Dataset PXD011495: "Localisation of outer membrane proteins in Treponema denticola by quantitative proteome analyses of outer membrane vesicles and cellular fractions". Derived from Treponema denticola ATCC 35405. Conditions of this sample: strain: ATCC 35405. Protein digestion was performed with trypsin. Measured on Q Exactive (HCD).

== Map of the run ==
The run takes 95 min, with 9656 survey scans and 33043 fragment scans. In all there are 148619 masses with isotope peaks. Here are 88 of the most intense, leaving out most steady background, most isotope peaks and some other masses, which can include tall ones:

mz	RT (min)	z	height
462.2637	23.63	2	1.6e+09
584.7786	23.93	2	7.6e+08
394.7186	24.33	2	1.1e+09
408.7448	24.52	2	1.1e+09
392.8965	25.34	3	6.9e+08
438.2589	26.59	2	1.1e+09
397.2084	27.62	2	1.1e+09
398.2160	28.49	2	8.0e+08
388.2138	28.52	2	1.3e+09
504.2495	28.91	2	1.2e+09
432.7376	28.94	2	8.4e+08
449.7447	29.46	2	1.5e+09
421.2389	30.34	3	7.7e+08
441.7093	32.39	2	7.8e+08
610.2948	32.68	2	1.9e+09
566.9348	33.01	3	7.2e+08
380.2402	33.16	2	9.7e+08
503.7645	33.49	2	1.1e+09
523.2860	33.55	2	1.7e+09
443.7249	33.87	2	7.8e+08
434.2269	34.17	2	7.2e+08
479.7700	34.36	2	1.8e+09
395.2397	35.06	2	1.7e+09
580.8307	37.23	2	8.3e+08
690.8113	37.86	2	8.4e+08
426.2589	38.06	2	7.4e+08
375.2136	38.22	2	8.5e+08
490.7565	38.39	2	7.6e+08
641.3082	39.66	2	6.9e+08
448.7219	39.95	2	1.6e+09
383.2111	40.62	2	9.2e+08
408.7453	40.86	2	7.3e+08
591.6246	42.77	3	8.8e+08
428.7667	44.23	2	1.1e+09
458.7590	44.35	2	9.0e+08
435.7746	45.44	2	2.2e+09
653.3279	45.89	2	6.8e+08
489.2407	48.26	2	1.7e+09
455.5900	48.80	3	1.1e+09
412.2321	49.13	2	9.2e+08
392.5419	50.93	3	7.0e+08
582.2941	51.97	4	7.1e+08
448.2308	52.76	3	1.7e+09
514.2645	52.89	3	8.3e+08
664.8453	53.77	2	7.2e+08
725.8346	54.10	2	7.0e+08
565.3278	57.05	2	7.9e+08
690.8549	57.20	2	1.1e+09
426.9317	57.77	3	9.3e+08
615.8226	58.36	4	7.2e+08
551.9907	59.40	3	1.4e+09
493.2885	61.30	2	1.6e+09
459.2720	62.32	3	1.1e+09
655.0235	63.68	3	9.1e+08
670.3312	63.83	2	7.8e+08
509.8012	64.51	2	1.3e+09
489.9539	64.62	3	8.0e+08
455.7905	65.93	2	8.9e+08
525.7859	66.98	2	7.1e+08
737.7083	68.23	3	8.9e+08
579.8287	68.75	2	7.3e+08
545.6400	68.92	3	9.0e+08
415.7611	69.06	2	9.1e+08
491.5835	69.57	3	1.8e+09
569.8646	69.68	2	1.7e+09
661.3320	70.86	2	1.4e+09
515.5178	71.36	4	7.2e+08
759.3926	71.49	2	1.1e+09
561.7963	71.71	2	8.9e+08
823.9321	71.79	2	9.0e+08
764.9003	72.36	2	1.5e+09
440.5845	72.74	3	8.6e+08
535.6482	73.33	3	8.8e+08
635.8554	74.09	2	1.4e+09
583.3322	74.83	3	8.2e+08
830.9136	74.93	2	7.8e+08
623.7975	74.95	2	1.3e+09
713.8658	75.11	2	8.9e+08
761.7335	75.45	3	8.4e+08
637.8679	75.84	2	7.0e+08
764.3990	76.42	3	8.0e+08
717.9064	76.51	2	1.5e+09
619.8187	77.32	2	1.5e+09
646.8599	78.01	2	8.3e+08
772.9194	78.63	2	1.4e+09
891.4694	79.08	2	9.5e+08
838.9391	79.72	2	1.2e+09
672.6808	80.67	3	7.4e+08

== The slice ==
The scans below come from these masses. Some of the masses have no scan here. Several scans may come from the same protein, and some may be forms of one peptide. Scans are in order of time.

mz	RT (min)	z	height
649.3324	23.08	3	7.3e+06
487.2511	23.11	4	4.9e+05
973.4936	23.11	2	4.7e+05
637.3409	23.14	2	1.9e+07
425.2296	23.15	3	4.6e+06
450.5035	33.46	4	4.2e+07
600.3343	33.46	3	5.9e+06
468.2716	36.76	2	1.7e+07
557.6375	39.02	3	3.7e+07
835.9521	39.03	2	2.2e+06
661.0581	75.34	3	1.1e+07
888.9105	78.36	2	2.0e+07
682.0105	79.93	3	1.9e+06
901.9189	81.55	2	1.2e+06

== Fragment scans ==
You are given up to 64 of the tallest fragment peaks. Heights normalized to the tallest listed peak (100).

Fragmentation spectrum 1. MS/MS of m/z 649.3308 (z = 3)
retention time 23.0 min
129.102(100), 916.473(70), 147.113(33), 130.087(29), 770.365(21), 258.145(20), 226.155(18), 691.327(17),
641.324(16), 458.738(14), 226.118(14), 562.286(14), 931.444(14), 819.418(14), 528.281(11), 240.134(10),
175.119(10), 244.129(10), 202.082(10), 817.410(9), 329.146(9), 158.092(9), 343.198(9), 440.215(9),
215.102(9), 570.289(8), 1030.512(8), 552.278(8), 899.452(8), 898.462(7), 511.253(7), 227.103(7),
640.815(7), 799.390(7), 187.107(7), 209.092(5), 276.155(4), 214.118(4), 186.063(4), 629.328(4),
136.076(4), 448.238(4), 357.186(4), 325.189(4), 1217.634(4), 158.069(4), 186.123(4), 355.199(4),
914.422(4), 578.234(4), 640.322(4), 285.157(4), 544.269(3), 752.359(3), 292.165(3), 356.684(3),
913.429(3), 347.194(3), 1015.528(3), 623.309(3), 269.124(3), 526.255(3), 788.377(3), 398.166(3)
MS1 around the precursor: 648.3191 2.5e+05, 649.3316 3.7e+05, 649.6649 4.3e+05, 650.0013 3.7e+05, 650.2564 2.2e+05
Identified fragments:
m/z 129.102: y1-18
m/z 130.087: y1-17
m/z 147.113: y1
m/z 186.123: VN-28 internal
m/z 187.107: DV-28 internal
m/z 202.082: SN internal
m/z 214.118: VN internal
m/z 215.102: DV internal
m/z 226.118: b2-18
m/z 226.155: PK internal
m/z 227.103: b2-17
m/z 244.129: b2
m/z 258.145: y2-18
m/z 276.155: y2
m/z 285.157: VNA internal
m/z 325.189: b3-18
m/z 329.146: DVN internal
m/z 343.198: b3
m/z 347.194: y3
m/z 355.199: PKE internal
m/z 356.684: b7-18^2
m/z 440.215: b4-17
m/z 448.238: y4
m/z 458.738: y8^2
m/z 511.253: b5-17
m/z 528.281: b5
m/z 544.269: y5-18
m/z 562.286: y5
m/z 570.289: PKENT internal
m/z 629.328: b6
m/z 641.324: PKENTA internal
m/z 691.327: y6
m/z 799.390: b8-18
m/z 817.410: b8
m/z 819.418: y7
m/z 898.462: y8-18
m/z 899.452: y8-17
m/z 913.429: b9-18
m/z 914.422: b9-17
m/z 916.473: y8
m/z 931.444: b9
m/z 1015.528: y9
m/z 1030.512: b10
Candidate peptides:
- KDVNATTSNVPKENTAEK (prob. 0.99)

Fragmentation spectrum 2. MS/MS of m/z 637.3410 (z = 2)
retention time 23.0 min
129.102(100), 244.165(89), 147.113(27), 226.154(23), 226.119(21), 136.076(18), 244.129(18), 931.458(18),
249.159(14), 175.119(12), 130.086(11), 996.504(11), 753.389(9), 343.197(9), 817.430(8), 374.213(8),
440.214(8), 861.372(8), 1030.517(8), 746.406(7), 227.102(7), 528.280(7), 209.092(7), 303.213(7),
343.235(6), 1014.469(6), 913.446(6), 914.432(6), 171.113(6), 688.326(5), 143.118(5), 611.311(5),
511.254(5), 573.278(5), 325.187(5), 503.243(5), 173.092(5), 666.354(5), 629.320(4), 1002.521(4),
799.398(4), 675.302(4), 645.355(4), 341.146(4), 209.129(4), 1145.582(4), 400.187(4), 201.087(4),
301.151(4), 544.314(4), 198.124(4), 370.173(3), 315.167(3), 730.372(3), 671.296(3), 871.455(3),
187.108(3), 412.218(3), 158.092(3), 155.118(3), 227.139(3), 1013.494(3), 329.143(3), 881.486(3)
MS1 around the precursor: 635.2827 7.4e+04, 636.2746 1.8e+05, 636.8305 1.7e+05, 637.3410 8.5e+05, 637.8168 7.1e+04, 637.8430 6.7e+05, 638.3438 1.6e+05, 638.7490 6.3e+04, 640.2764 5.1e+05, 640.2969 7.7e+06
Compared with scan 1, the neutral mass is about 672.30 Da lighter. Shared peaks include scan 1's b2, b3, b5, b6, b9, b10 and y1. Moved by the same mass: that scan's y8 to 244.165 (y2 here).
Identified fragments:
m/z 129.102: y1-18
m/z 130.086: y1-17
m/z 147.113: y1
m/z 173.092: AT internal
m/z 226.119: b2-18
m/z 226.154: y2-18
m/z 227.102: b2-17
m/z 227.139: y2-17
m/z 244.129: b2
m/z 244.165: y2
m/z 301.151: SNV internal
m/z 315.167: b6^2
m/z 325.187: b3-18
m/z 329.143: DVN internal
m/z 343.197: b3
m/z 343.235: y3
m/z 440.214: b4-17
m/z 511.254: b5-17
m/z 528.280: b5
m/z 544.314: y5
m/z 611.311: b6-18
m/z 629.320: b6
m/z 645.355: y6
m/z 730.372: b7
m/z 746.406: y7
m/z 799.398: b8-18
m/z 913.446: b9-18
m/z 914.432: b9-17
m/z 931.458: b9
m/z 1002.521: a10
m/z 1013.494: b10-17
m/z 1030.517: b10
m/z 1145.582: y11
Candidate peptides:
- KDVNATTSNVPK (prob. 0.99)

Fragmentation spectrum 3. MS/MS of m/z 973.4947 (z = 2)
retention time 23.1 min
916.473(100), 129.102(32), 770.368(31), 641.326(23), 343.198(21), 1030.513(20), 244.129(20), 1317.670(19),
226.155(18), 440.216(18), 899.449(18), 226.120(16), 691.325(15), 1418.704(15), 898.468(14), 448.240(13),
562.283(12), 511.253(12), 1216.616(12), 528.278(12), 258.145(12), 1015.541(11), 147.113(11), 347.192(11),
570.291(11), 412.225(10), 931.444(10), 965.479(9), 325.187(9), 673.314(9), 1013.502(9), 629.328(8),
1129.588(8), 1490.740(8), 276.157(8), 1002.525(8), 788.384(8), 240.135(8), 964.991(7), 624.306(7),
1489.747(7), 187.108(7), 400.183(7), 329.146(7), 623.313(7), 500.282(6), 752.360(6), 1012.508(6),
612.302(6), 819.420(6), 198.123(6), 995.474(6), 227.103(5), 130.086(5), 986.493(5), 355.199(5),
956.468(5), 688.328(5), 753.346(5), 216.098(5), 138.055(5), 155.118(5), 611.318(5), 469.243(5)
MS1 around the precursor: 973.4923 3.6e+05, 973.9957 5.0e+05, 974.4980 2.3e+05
The same neutral mass as scan 1, in a different charge state and at about the same time. Shared peaks include scan 1's y2, y3, y4, y5, y6, y7, y8 and y9.
Identified fragments:
m/z 129.102: y1-18
m/z 130.086: y1-17
m/z 147.113: y1
m/z 216.098: NT internal
m/z 226.120: b2-18
m/z 226.155: PK internal
m/z 227.103: b2-17
m/z 244.129: b2
m/z 258.145: y2-18
m/z 276.157: y2
m/z 325.187: b3-18
m/z 329.146: DVN internal
m/z 343.198: b3
m/z 347.192: y3
m/z 355.199: PKE internal
m/z 400.183: DVNA internal
m/z 440.216: b4-17
m/z 448.240: y4
m/z 469.243: PKEN internal
m/z 500.282: a5
m/z 511.253: b5-17
m/z 528.278: b5
m/z 562.283: y5
m/z 570.291: PKENT internal
m/z 611.318: b6-18
m/z 612.302: b6-17
m/z 629.328: b6
m/z 641.326: PKENTA internal
m/z 673.314: y6-18
m/z 691.325: y6
m/z 819.420: y7
m/z 898.468: y8-18
m/z 899.449: y8-17
m/z 916.473: y8
m/z 931.444: b9
m/z 1002.525: a10
m/z 1012.508: b10-18
m/z 1015.541: y9
m/z 1030.513: b10
m/z 1129.588: y10
m/z 1216.616: y11
m/z 1317.670: y12
m/z 1418.704: y13
m/z 1489.747: y14
m/z 1490.740: y14 13C
Candidate peptides:
- KDVNATTSNVPKENTAEK (prob. 0.99)

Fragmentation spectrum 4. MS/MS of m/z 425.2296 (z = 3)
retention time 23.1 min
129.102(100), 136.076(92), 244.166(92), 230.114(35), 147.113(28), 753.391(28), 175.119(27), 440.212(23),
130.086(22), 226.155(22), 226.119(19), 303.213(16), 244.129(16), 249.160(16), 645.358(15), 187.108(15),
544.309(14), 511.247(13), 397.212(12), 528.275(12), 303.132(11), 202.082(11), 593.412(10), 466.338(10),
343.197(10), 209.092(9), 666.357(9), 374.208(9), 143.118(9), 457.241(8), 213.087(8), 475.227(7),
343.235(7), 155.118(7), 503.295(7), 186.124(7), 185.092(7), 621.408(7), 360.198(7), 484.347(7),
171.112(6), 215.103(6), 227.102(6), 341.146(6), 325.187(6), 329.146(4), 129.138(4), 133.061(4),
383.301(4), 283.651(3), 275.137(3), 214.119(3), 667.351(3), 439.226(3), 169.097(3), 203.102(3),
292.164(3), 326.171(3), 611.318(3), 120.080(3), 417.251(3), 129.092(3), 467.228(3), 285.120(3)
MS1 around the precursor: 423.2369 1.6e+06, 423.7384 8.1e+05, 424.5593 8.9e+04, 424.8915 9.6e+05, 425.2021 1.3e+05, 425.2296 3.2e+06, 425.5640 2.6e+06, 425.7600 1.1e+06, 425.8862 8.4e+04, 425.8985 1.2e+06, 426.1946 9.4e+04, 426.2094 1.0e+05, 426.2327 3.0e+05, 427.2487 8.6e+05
The same neutral mass as scan 2, at another charge and at about the same time. The peaks in common include that scan's b2, b3, b5, y1, y2, y3, y5 and y6.
Identified fragments:
m/z 129.102: y1-18
m/z 130.086: y1-17
m/z 147.113: y1
m/z 226.119: b2-18
m/z 226.155: y2-18
m/z 227.102: b2-17
m/z 244.129: b2
m/z 244.166: y2
m/z 285.120: TSN-18 internal
m/z 303.132: TSN internal
m/z 325.187: b3-18
m/z 326.171: b3-17
m/z 329.146: DVN internal
m/z 343.197: b3
m/z 343.235: y3
m/z 439.226: b4-18
m/z 440.212: b4-17
m/z 457.241: b4
m/z 511.247: b5-17
m/z 528.275: b5
m/z 544.309: y5
m/z 611.318: b6-18
m/z 645.358: y6
Candidate peptides:
- KDVNATTSNVPK (prob. 0.99)

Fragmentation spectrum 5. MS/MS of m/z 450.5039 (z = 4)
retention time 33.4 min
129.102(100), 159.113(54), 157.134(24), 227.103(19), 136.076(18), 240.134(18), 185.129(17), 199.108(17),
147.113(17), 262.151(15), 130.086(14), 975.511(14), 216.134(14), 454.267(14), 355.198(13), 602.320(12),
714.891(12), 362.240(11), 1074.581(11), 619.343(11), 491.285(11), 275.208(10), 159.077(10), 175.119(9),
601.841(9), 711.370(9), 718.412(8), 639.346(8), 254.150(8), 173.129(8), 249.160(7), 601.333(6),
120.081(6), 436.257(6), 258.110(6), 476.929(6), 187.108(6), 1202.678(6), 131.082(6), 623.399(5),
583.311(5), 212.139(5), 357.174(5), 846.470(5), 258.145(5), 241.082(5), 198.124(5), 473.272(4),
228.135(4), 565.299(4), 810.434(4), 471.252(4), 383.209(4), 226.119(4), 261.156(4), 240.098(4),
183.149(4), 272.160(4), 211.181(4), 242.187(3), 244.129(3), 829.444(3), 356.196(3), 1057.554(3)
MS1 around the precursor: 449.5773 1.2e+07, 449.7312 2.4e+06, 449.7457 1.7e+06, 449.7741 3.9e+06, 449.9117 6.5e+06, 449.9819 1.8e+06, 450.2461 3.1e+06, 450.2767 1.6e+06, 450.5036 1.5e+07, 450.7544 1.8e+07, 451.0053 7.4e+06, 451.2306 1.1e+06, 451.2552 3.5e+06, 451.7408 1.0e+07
Identified fragments:
m/z 129.102: y1-18
m/z 130.086: y1-17
m/z 147.113: y1
m/z 157.134: a2
m/z 185.129: b2
m/z 240.134: ASV-18 internal
m/z 254.150: b3-18
m/z 258.145: ASV internal
m/z 272.160: b3
m/z 275.208: y2
m/z 355.198: PEK internal
m/z 356.196: QVQ internal
m/z 362.240: y3
m/z 454.267: VPEK internal
m/z 473.272: y4-18
m/z 476.929: y12^3
m/z 491.285: y4
m/z 583.311: PEKVE internal
m/z 601.333: y5-18
m/z 601.841: y10^2
m/z 602.320: y5-17
m/z 619.343: y5
m/z 711.370: PEKVEQ internal
m/z 714.891: y12^2
m/z 718.412: y6
m/z 829.444: y7-17
m/z 846.470: y7
m/z 975.511: y8
m/z 1057.554: y9-17
m/z 1074.581: y9
m/z 1202.678: y10
Candidate peptides:
- IASVPEKVEQVQESKK (prob. 0.99)

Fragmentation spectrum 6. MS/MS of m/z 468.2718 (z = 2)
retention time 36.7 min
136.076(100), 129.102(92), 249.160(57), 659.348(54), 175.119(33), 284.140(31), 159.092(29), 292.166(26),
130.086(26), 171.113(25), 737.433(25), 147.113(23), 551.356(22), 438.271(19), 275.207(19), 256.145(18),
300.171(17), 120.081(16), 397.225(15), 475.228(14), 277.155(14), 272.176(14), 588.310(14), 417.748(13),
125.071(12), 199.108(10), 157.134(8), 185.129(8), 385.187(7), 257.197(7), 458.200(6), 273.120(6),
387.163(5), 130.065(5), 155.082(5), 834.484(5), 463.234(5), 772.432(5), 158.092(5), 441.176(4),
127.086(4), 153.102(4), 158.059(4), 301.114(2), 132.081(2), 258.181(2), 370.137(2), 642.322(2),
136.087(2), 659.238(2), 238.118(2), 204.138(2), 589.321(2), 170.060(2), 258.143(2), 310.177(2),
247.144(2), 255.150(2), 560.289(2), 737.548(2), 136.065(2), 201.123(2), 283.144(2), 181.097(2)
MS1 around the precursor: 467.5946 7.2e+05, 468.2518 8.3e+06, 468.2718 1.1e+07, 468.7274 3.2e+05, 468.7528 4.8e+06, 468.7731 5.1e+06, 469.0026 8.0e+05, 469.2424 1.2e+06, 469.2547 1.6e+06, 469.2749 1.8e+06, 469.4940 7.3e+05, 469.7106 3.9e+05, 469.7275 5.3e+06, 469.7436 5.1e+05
Identified fragments:
m/z 129.102: y1-18
m/z 130.086: y1-17
m/z 136.076: imm(Y)
m/z 147.113: y1
m/z 159.092: imm(W)
m/z 171.113: a2
m/z 181.097: b2-18
m/z 199.108: b2
m/z 257.197: y2-18
m/z 258.181: y2-17
m/z 275.207: y2
m/z 385.187: b3
m/z 397.225: PWL internal
m/z 417.748: y6^2
m/z 438.271: y3
m/z 463.234: WLY internal
m/z 551.356: y4
m/z 560.289: PWLY internal
m/z 737.433: y5
m/z 834.484: y6
Candidate peptides:
- TPWLYKK (prob. 0.99)

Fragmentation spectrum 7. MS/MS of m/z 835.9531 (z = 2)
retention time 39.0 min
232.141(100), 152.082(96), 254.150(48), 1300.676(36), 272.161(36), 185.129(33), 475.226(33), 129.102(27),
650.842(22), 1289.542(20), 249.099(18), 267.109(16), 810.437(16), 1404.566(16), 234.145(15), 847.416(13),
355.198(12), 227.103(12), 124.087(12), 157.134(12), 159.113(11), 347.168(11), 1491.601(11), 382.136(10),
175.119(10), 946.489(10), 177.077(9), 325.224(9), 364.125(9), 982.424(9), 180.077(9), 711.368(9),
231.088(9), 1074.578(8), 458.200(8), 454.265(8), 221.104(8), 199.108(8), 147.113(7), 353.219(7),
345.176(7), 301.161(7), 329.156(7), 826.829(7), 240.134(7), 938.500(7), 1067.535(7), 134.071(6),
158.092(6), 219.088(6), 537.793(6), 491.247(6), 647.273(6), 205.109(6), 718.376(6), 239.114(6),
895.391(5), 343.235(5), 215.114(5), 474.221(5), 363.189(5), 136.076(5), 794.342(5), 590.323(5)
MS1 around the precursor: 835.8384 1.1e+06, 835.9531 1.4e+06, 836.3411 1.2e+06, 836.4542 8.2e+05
Compared with scan 5, the neutral mass is about 128.09 Da lighter. Shared peaks include that scan's b2, b3 and y1. Moved by the same mass: that scan's y3 to 234.145 (y2 here), y4 to 363.189 (y3 here), y5 to 491.247 (y4 here), y7 to 718.376 (y6 here), y8 to 847.416 (y7 here).
Identified fragments:
m/z 129.102: y1-18
m/z 147.113: y1
m/z 157.134: a2
m/z 185.129: b2
m/z 234.145: y2
m/z 254.150: b3-18
m/z 272.161: b3
m/z 345.176: y3-18
m/z 353.219: b4-18
m/z 355.198: PEK internal
m/z 363.189: y3
m/z 454.265: VPEK internal
m/z 474.221: y4-17
m/z 491.247: y4
m/z 537.793: y9^2
m/z 650.842: y11^2
m/z 711.368: PEKVEQ internal
m/z 718.376: y6
m/z 847.416: y7
m/z 946.489: y8
m/z 1074.578: y9
m/z 1300.676: y11
Candidate peptides:
- IASVPEKVEQVQESK (prob. 0.99)

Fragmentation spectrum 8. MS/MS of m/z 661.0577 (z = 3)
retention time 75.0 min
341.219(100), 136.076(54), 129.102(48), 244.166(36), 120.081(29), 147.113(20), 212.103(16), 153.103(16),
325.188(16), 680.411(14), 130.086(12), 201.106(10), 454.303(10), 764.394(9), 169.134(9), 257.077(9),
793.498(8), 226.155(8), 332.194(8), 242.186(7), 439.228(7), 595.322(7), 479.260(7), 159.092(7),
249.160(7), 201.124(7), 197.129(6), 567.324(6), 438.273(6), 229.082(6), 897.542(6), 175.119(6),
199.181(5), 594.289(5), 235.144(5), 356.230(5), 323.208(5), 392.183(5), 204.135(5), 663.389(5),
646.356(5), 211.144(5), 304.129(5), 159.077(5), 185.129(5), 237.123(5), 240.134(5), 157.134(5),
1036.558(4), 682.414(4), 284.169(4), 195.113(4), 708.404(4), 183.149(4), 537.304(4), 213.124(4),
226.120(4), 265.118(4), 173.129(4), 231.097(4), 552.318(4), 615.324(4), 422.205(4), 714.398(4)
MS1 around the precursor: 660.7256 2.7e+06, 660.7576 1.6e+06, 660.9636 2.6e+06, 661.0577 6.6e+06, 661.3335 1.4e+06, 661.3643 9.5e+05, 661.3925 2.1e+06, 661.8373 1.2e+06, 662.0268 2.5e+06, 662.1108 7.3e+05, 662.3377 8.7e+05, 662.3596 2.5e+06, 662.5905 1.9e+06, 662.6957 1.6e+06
Identified fragments:
m/z 129.102: y1-18
m/z 130.086: y1-17
m/z 136.076: imm(Y)
m/z 147.113: y1
m/z 157.134: IA-28 internal
m/z 159.077: GT internal
m/z 183.149: IP-28 internal
m/z 185.129: IA internal
m/z 195.113: PP internal
m/z 211.144: IP internal
m/z 212.103: NP internal
m/z 226.155: y2-18
m/z 237.123: TY-28 internal
m/z 242.186: b2
m/z 244.166: y2
m/z 265.118: TY internal
m/z 284.169: b5^2
m/z 323.208: y3-18
m/z 325.188: PNL internal
m/z 332.194: b6-17^2
m/z 341.219: y3
m/z 356.230: b3
m/z 392.183: YID internal
m/z 438.273: PNLI internal
m/z 439.228: NPNL internal
m/z 454.303: y4
m/z 567.324: b5
m/z 663.389: b6-17
m/z 680.411: b6
m/z 682.414: y6
m/z 793.498: b7
Candidate peptides:
- IKNPNLIIAGTYIDIPPK via the M+1 peak (prob. 0.99)

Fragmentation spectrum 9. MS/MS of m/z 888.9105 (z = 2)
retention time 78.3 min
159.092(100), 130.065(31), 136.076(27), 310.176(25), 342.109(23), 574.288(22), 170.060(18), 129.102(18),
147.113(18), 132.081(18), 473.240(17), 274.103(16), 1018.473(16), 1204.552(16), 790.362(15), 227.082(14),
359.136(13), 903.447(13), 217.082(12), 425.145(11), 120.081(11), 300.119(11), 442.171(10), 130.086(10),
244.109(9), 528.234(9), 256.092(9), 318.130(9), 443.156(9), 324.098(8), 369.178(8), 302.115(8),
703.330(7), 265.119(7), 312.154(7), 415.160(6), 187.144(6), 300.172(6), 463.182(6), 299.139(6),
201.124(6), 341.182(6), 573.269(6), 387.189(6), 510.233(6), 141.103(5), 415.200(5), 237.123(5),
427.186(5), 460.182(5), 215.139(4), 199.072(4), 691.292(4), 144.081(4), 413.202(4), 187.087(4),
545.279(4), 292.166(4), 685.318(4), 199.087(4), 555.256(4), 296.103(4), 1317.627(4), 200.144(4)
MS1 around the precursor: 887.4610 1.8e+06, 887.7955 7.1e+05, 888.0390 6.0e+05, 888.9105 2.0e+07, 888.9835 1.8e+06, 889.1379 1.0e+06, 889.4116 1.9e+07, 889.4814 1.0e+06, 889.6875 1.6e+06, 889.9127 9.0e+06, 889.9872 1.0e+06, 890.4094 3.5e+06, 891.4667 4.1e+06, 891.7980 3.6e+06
Identified fragments:
m/z 129.102: y1-18
m/z 130.086: y1-17
m/z 136.076: imm(Y)
m/z 147.113: y1
m/z 159.092: imm(W)
m/z 187.144: TL-28 internal
m/z 199.072: DT-18 internal
m/z 201.124: LS internal
m/z 215.139: TL internal
m/z 217.082: DT internal
m/z 237.123: TY-28 internal
m/z 244.109: b2
m/z 256.092: GDT-18 internal
m/z 265.119: TY internal
m/z 274.103: GDT internal
m/z 292.166: y2-18
m/z 300.119: SET-18 internal
m/z 300.172: LW internal
m/z 302.115: WD internal
m/z 310.176: y2
m/z 318.130: SET internal
m/z 359.136: b3
m/z 387.189: GDTL internal
m/z 415.200: LWD internal
m/z 442.171: b4-18
m/z 460.182: b4
m/z 473.240: y3
m/z 555.256: b5-18
m/z 573.269: b5
m/z 574.288: y4
m/z 685.318: y5-18
m/z 703.330: y5
m/z 790.362: y6
m/z 903.447: y7
m/z 1018.473: y8
m/z 1204.552: y9
m/z 1317.627: y10
Candidate peptides:
- WGDTLWDLSETYYK (prob. 0.99)

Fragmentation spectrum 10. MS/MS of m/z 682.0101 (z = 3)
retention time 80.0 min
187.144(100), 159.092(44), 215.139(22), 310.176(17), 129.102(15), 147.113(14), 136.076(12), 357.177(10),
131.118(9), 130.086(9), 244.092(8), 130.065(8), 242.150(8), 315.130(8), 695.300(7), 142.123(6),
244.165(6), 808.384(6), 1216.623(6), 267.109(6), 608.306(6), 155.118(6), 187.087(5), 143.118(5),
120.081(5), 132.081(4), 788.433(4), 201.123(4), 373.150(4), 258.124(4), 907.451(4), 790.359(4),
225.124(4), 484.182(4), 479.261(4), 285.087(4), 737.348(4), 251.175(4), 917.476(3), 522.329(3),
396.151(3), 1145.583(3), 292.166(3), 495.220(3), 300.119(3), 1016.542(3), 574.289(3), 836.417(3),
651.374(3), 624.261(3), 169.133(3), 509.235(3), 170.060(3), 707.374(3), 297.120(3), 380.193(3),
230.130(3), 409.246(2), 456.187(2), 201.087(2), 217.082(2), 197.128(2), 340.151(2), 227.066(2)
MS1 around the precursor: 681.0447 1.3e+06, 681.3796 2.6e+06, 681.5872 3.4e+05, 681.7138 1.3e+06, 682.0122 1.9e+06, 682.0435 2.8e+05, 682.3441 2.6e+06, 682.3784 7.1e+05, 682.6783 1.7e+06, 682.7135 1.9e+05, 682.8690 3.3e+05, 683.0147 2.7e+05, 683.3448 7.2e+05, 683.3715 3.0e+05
Identified fragments:
m/z 129.102: y1-18
m/z 130.086: y1-17
m/z 136.076: imm(Y)
m/z 147.113: y1
m/z 159.092: imm(W)
m/z 251.175: b2-17
m/z 292.166: y2-18
m/z 310.176: y2
m/z 574.289: y4
m/z 790.359: y6
Candidate peptides:
- [Delta:H(2)C(2)]-IKWGDTLWDLSETYYK (prob. 0.40)

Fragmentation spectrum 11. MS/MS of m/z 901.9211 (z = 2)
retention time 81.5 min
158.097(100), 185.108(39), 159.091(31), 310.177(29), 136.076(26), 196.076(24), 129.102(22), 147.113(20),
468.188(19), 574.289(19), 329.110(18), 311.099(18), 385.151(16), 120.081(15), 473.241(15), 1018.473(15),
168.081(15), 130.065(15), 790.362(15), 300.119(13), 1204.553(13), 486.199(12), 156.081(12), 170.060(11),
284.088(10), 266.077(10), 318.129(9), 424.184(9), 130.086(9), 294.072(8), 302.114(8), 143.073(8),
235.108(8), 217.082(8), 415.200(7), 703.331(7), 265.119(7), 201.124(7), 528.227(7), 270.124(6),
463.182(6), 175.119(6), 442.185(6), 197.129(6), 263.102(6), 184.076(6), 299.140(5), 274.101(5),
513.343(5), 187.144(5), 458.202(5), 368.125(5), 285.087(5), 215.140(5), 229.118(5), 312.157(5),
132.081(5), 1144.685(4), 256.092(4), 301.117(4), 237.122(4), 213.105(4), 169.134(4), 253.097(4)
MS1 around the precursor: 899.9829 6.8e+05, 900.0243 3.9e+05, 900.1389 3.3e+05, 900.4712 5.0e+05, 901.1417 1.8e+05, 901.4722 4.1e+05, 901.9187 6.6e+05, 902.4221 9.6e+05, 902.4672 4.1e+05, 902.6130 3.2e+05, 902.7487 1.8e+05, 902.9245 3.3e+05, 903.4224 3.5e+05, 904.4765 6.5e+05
Compared with scan 9, the neutral mass is about 26.02 Da heavier. Recurring here: scan 9's y1, y2, y3, y4, y5, y6, y8 and y9. Shifted by that mass: scan 9's b2 to 270.124, b3 to 385.151, b4 to 486.199.
Identified fragments:
m/z 129.102: y1-18
m/z 130.086: y1-17
m/z 136.076: imm(Y)
m/z 147.113: y1
m/z 159.091: imm(W)
m/z 185.108: a1
m/z 213.105: b1
m/z 256.092: GDT-18 internal
m/z 270.124: b2
m/z 274.101: GDT internal
m/z 300.119: SET-18 internal
m/z 310.177: y2
m/z 318.129: SET internal
m/z 385.151: b3
m/z 415.200: LWD internal
m/z 458.202: a4
m/z 468.188: b4-18
m/z 473.241: y3
m/z 486.199: b4
m/z 574.289: y4
m/z 703.331: y5
m/z 790.362: y6
m/z 1018.473: y8
m/z 1204.553: y9
Candidate peptides:
- [Delta:H(2)C(2)]-WGDTLWDLSETYYK (prob. 0.80)

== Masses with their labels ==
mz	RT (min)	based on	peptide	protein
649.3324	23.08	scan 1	KDVNATTSNVPKENTAEK	LysM domain protein (Q73KD7)
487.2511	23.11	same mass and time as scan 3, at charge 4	KDVNATTSNVPKENTAEK	LysM domain protein (Q73KD7)
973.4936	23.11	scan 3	KDVNATTSNVPKENTAEK	LysM domain protein (Q73KD7)
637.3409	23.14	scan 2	KDVNATTSNVPK	LysM domain protein (Q73KD7)
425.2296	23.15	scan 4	KDVNATTSNVPK	LysM domain protein (Q73KD7)
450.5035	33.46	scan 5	IASVPEKVEQVQESKK	LysM domain protein (Q73KD7)
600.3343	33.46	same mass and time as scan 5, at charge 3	IASVPEKVEQVQESKK	LysM domain protein (Q73KD7)
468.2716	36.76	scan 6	TPWLYKK	LysM domain protein (Q73KD7)
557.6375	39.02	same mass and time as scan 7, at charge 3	IASVPEKVEQVQESK	LysM domain protein (Q73KD7)
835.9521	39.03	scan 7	IASVPEKVEQVQESK	LysM domain protein (Q73KD7)
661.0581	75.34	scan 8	IKNPNLIIAGTYIDIPPK via the M+1 peak	LysM domain protein (Q73KD7)
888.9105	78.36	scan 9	WGDTLWDLSETYYK	LysM domain protein (Q73KD7)
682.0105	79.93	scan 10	[Delta:H(2)C(2)]-IKWGDTLWDLSETYYK (only a guess)	LysM domain protein (Q73KD7), if the peptide is right
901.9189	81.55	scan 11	[Delta:H(2)C(2)]-WGDTLWDLSETYYK (uncertain)	LysM domain protein (Q73KD7), if the peptide is right

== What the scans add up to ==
- Scans 1, 2, 3, 4, 5, 6, 7, 8 and 9: 7 peptides of LysM domain protein (TDE_2281, Q73KD7). These scans cover residues 206-238, 313-333 and 340-357 of its 357 residues. Scans 10 and 11 may belong here too.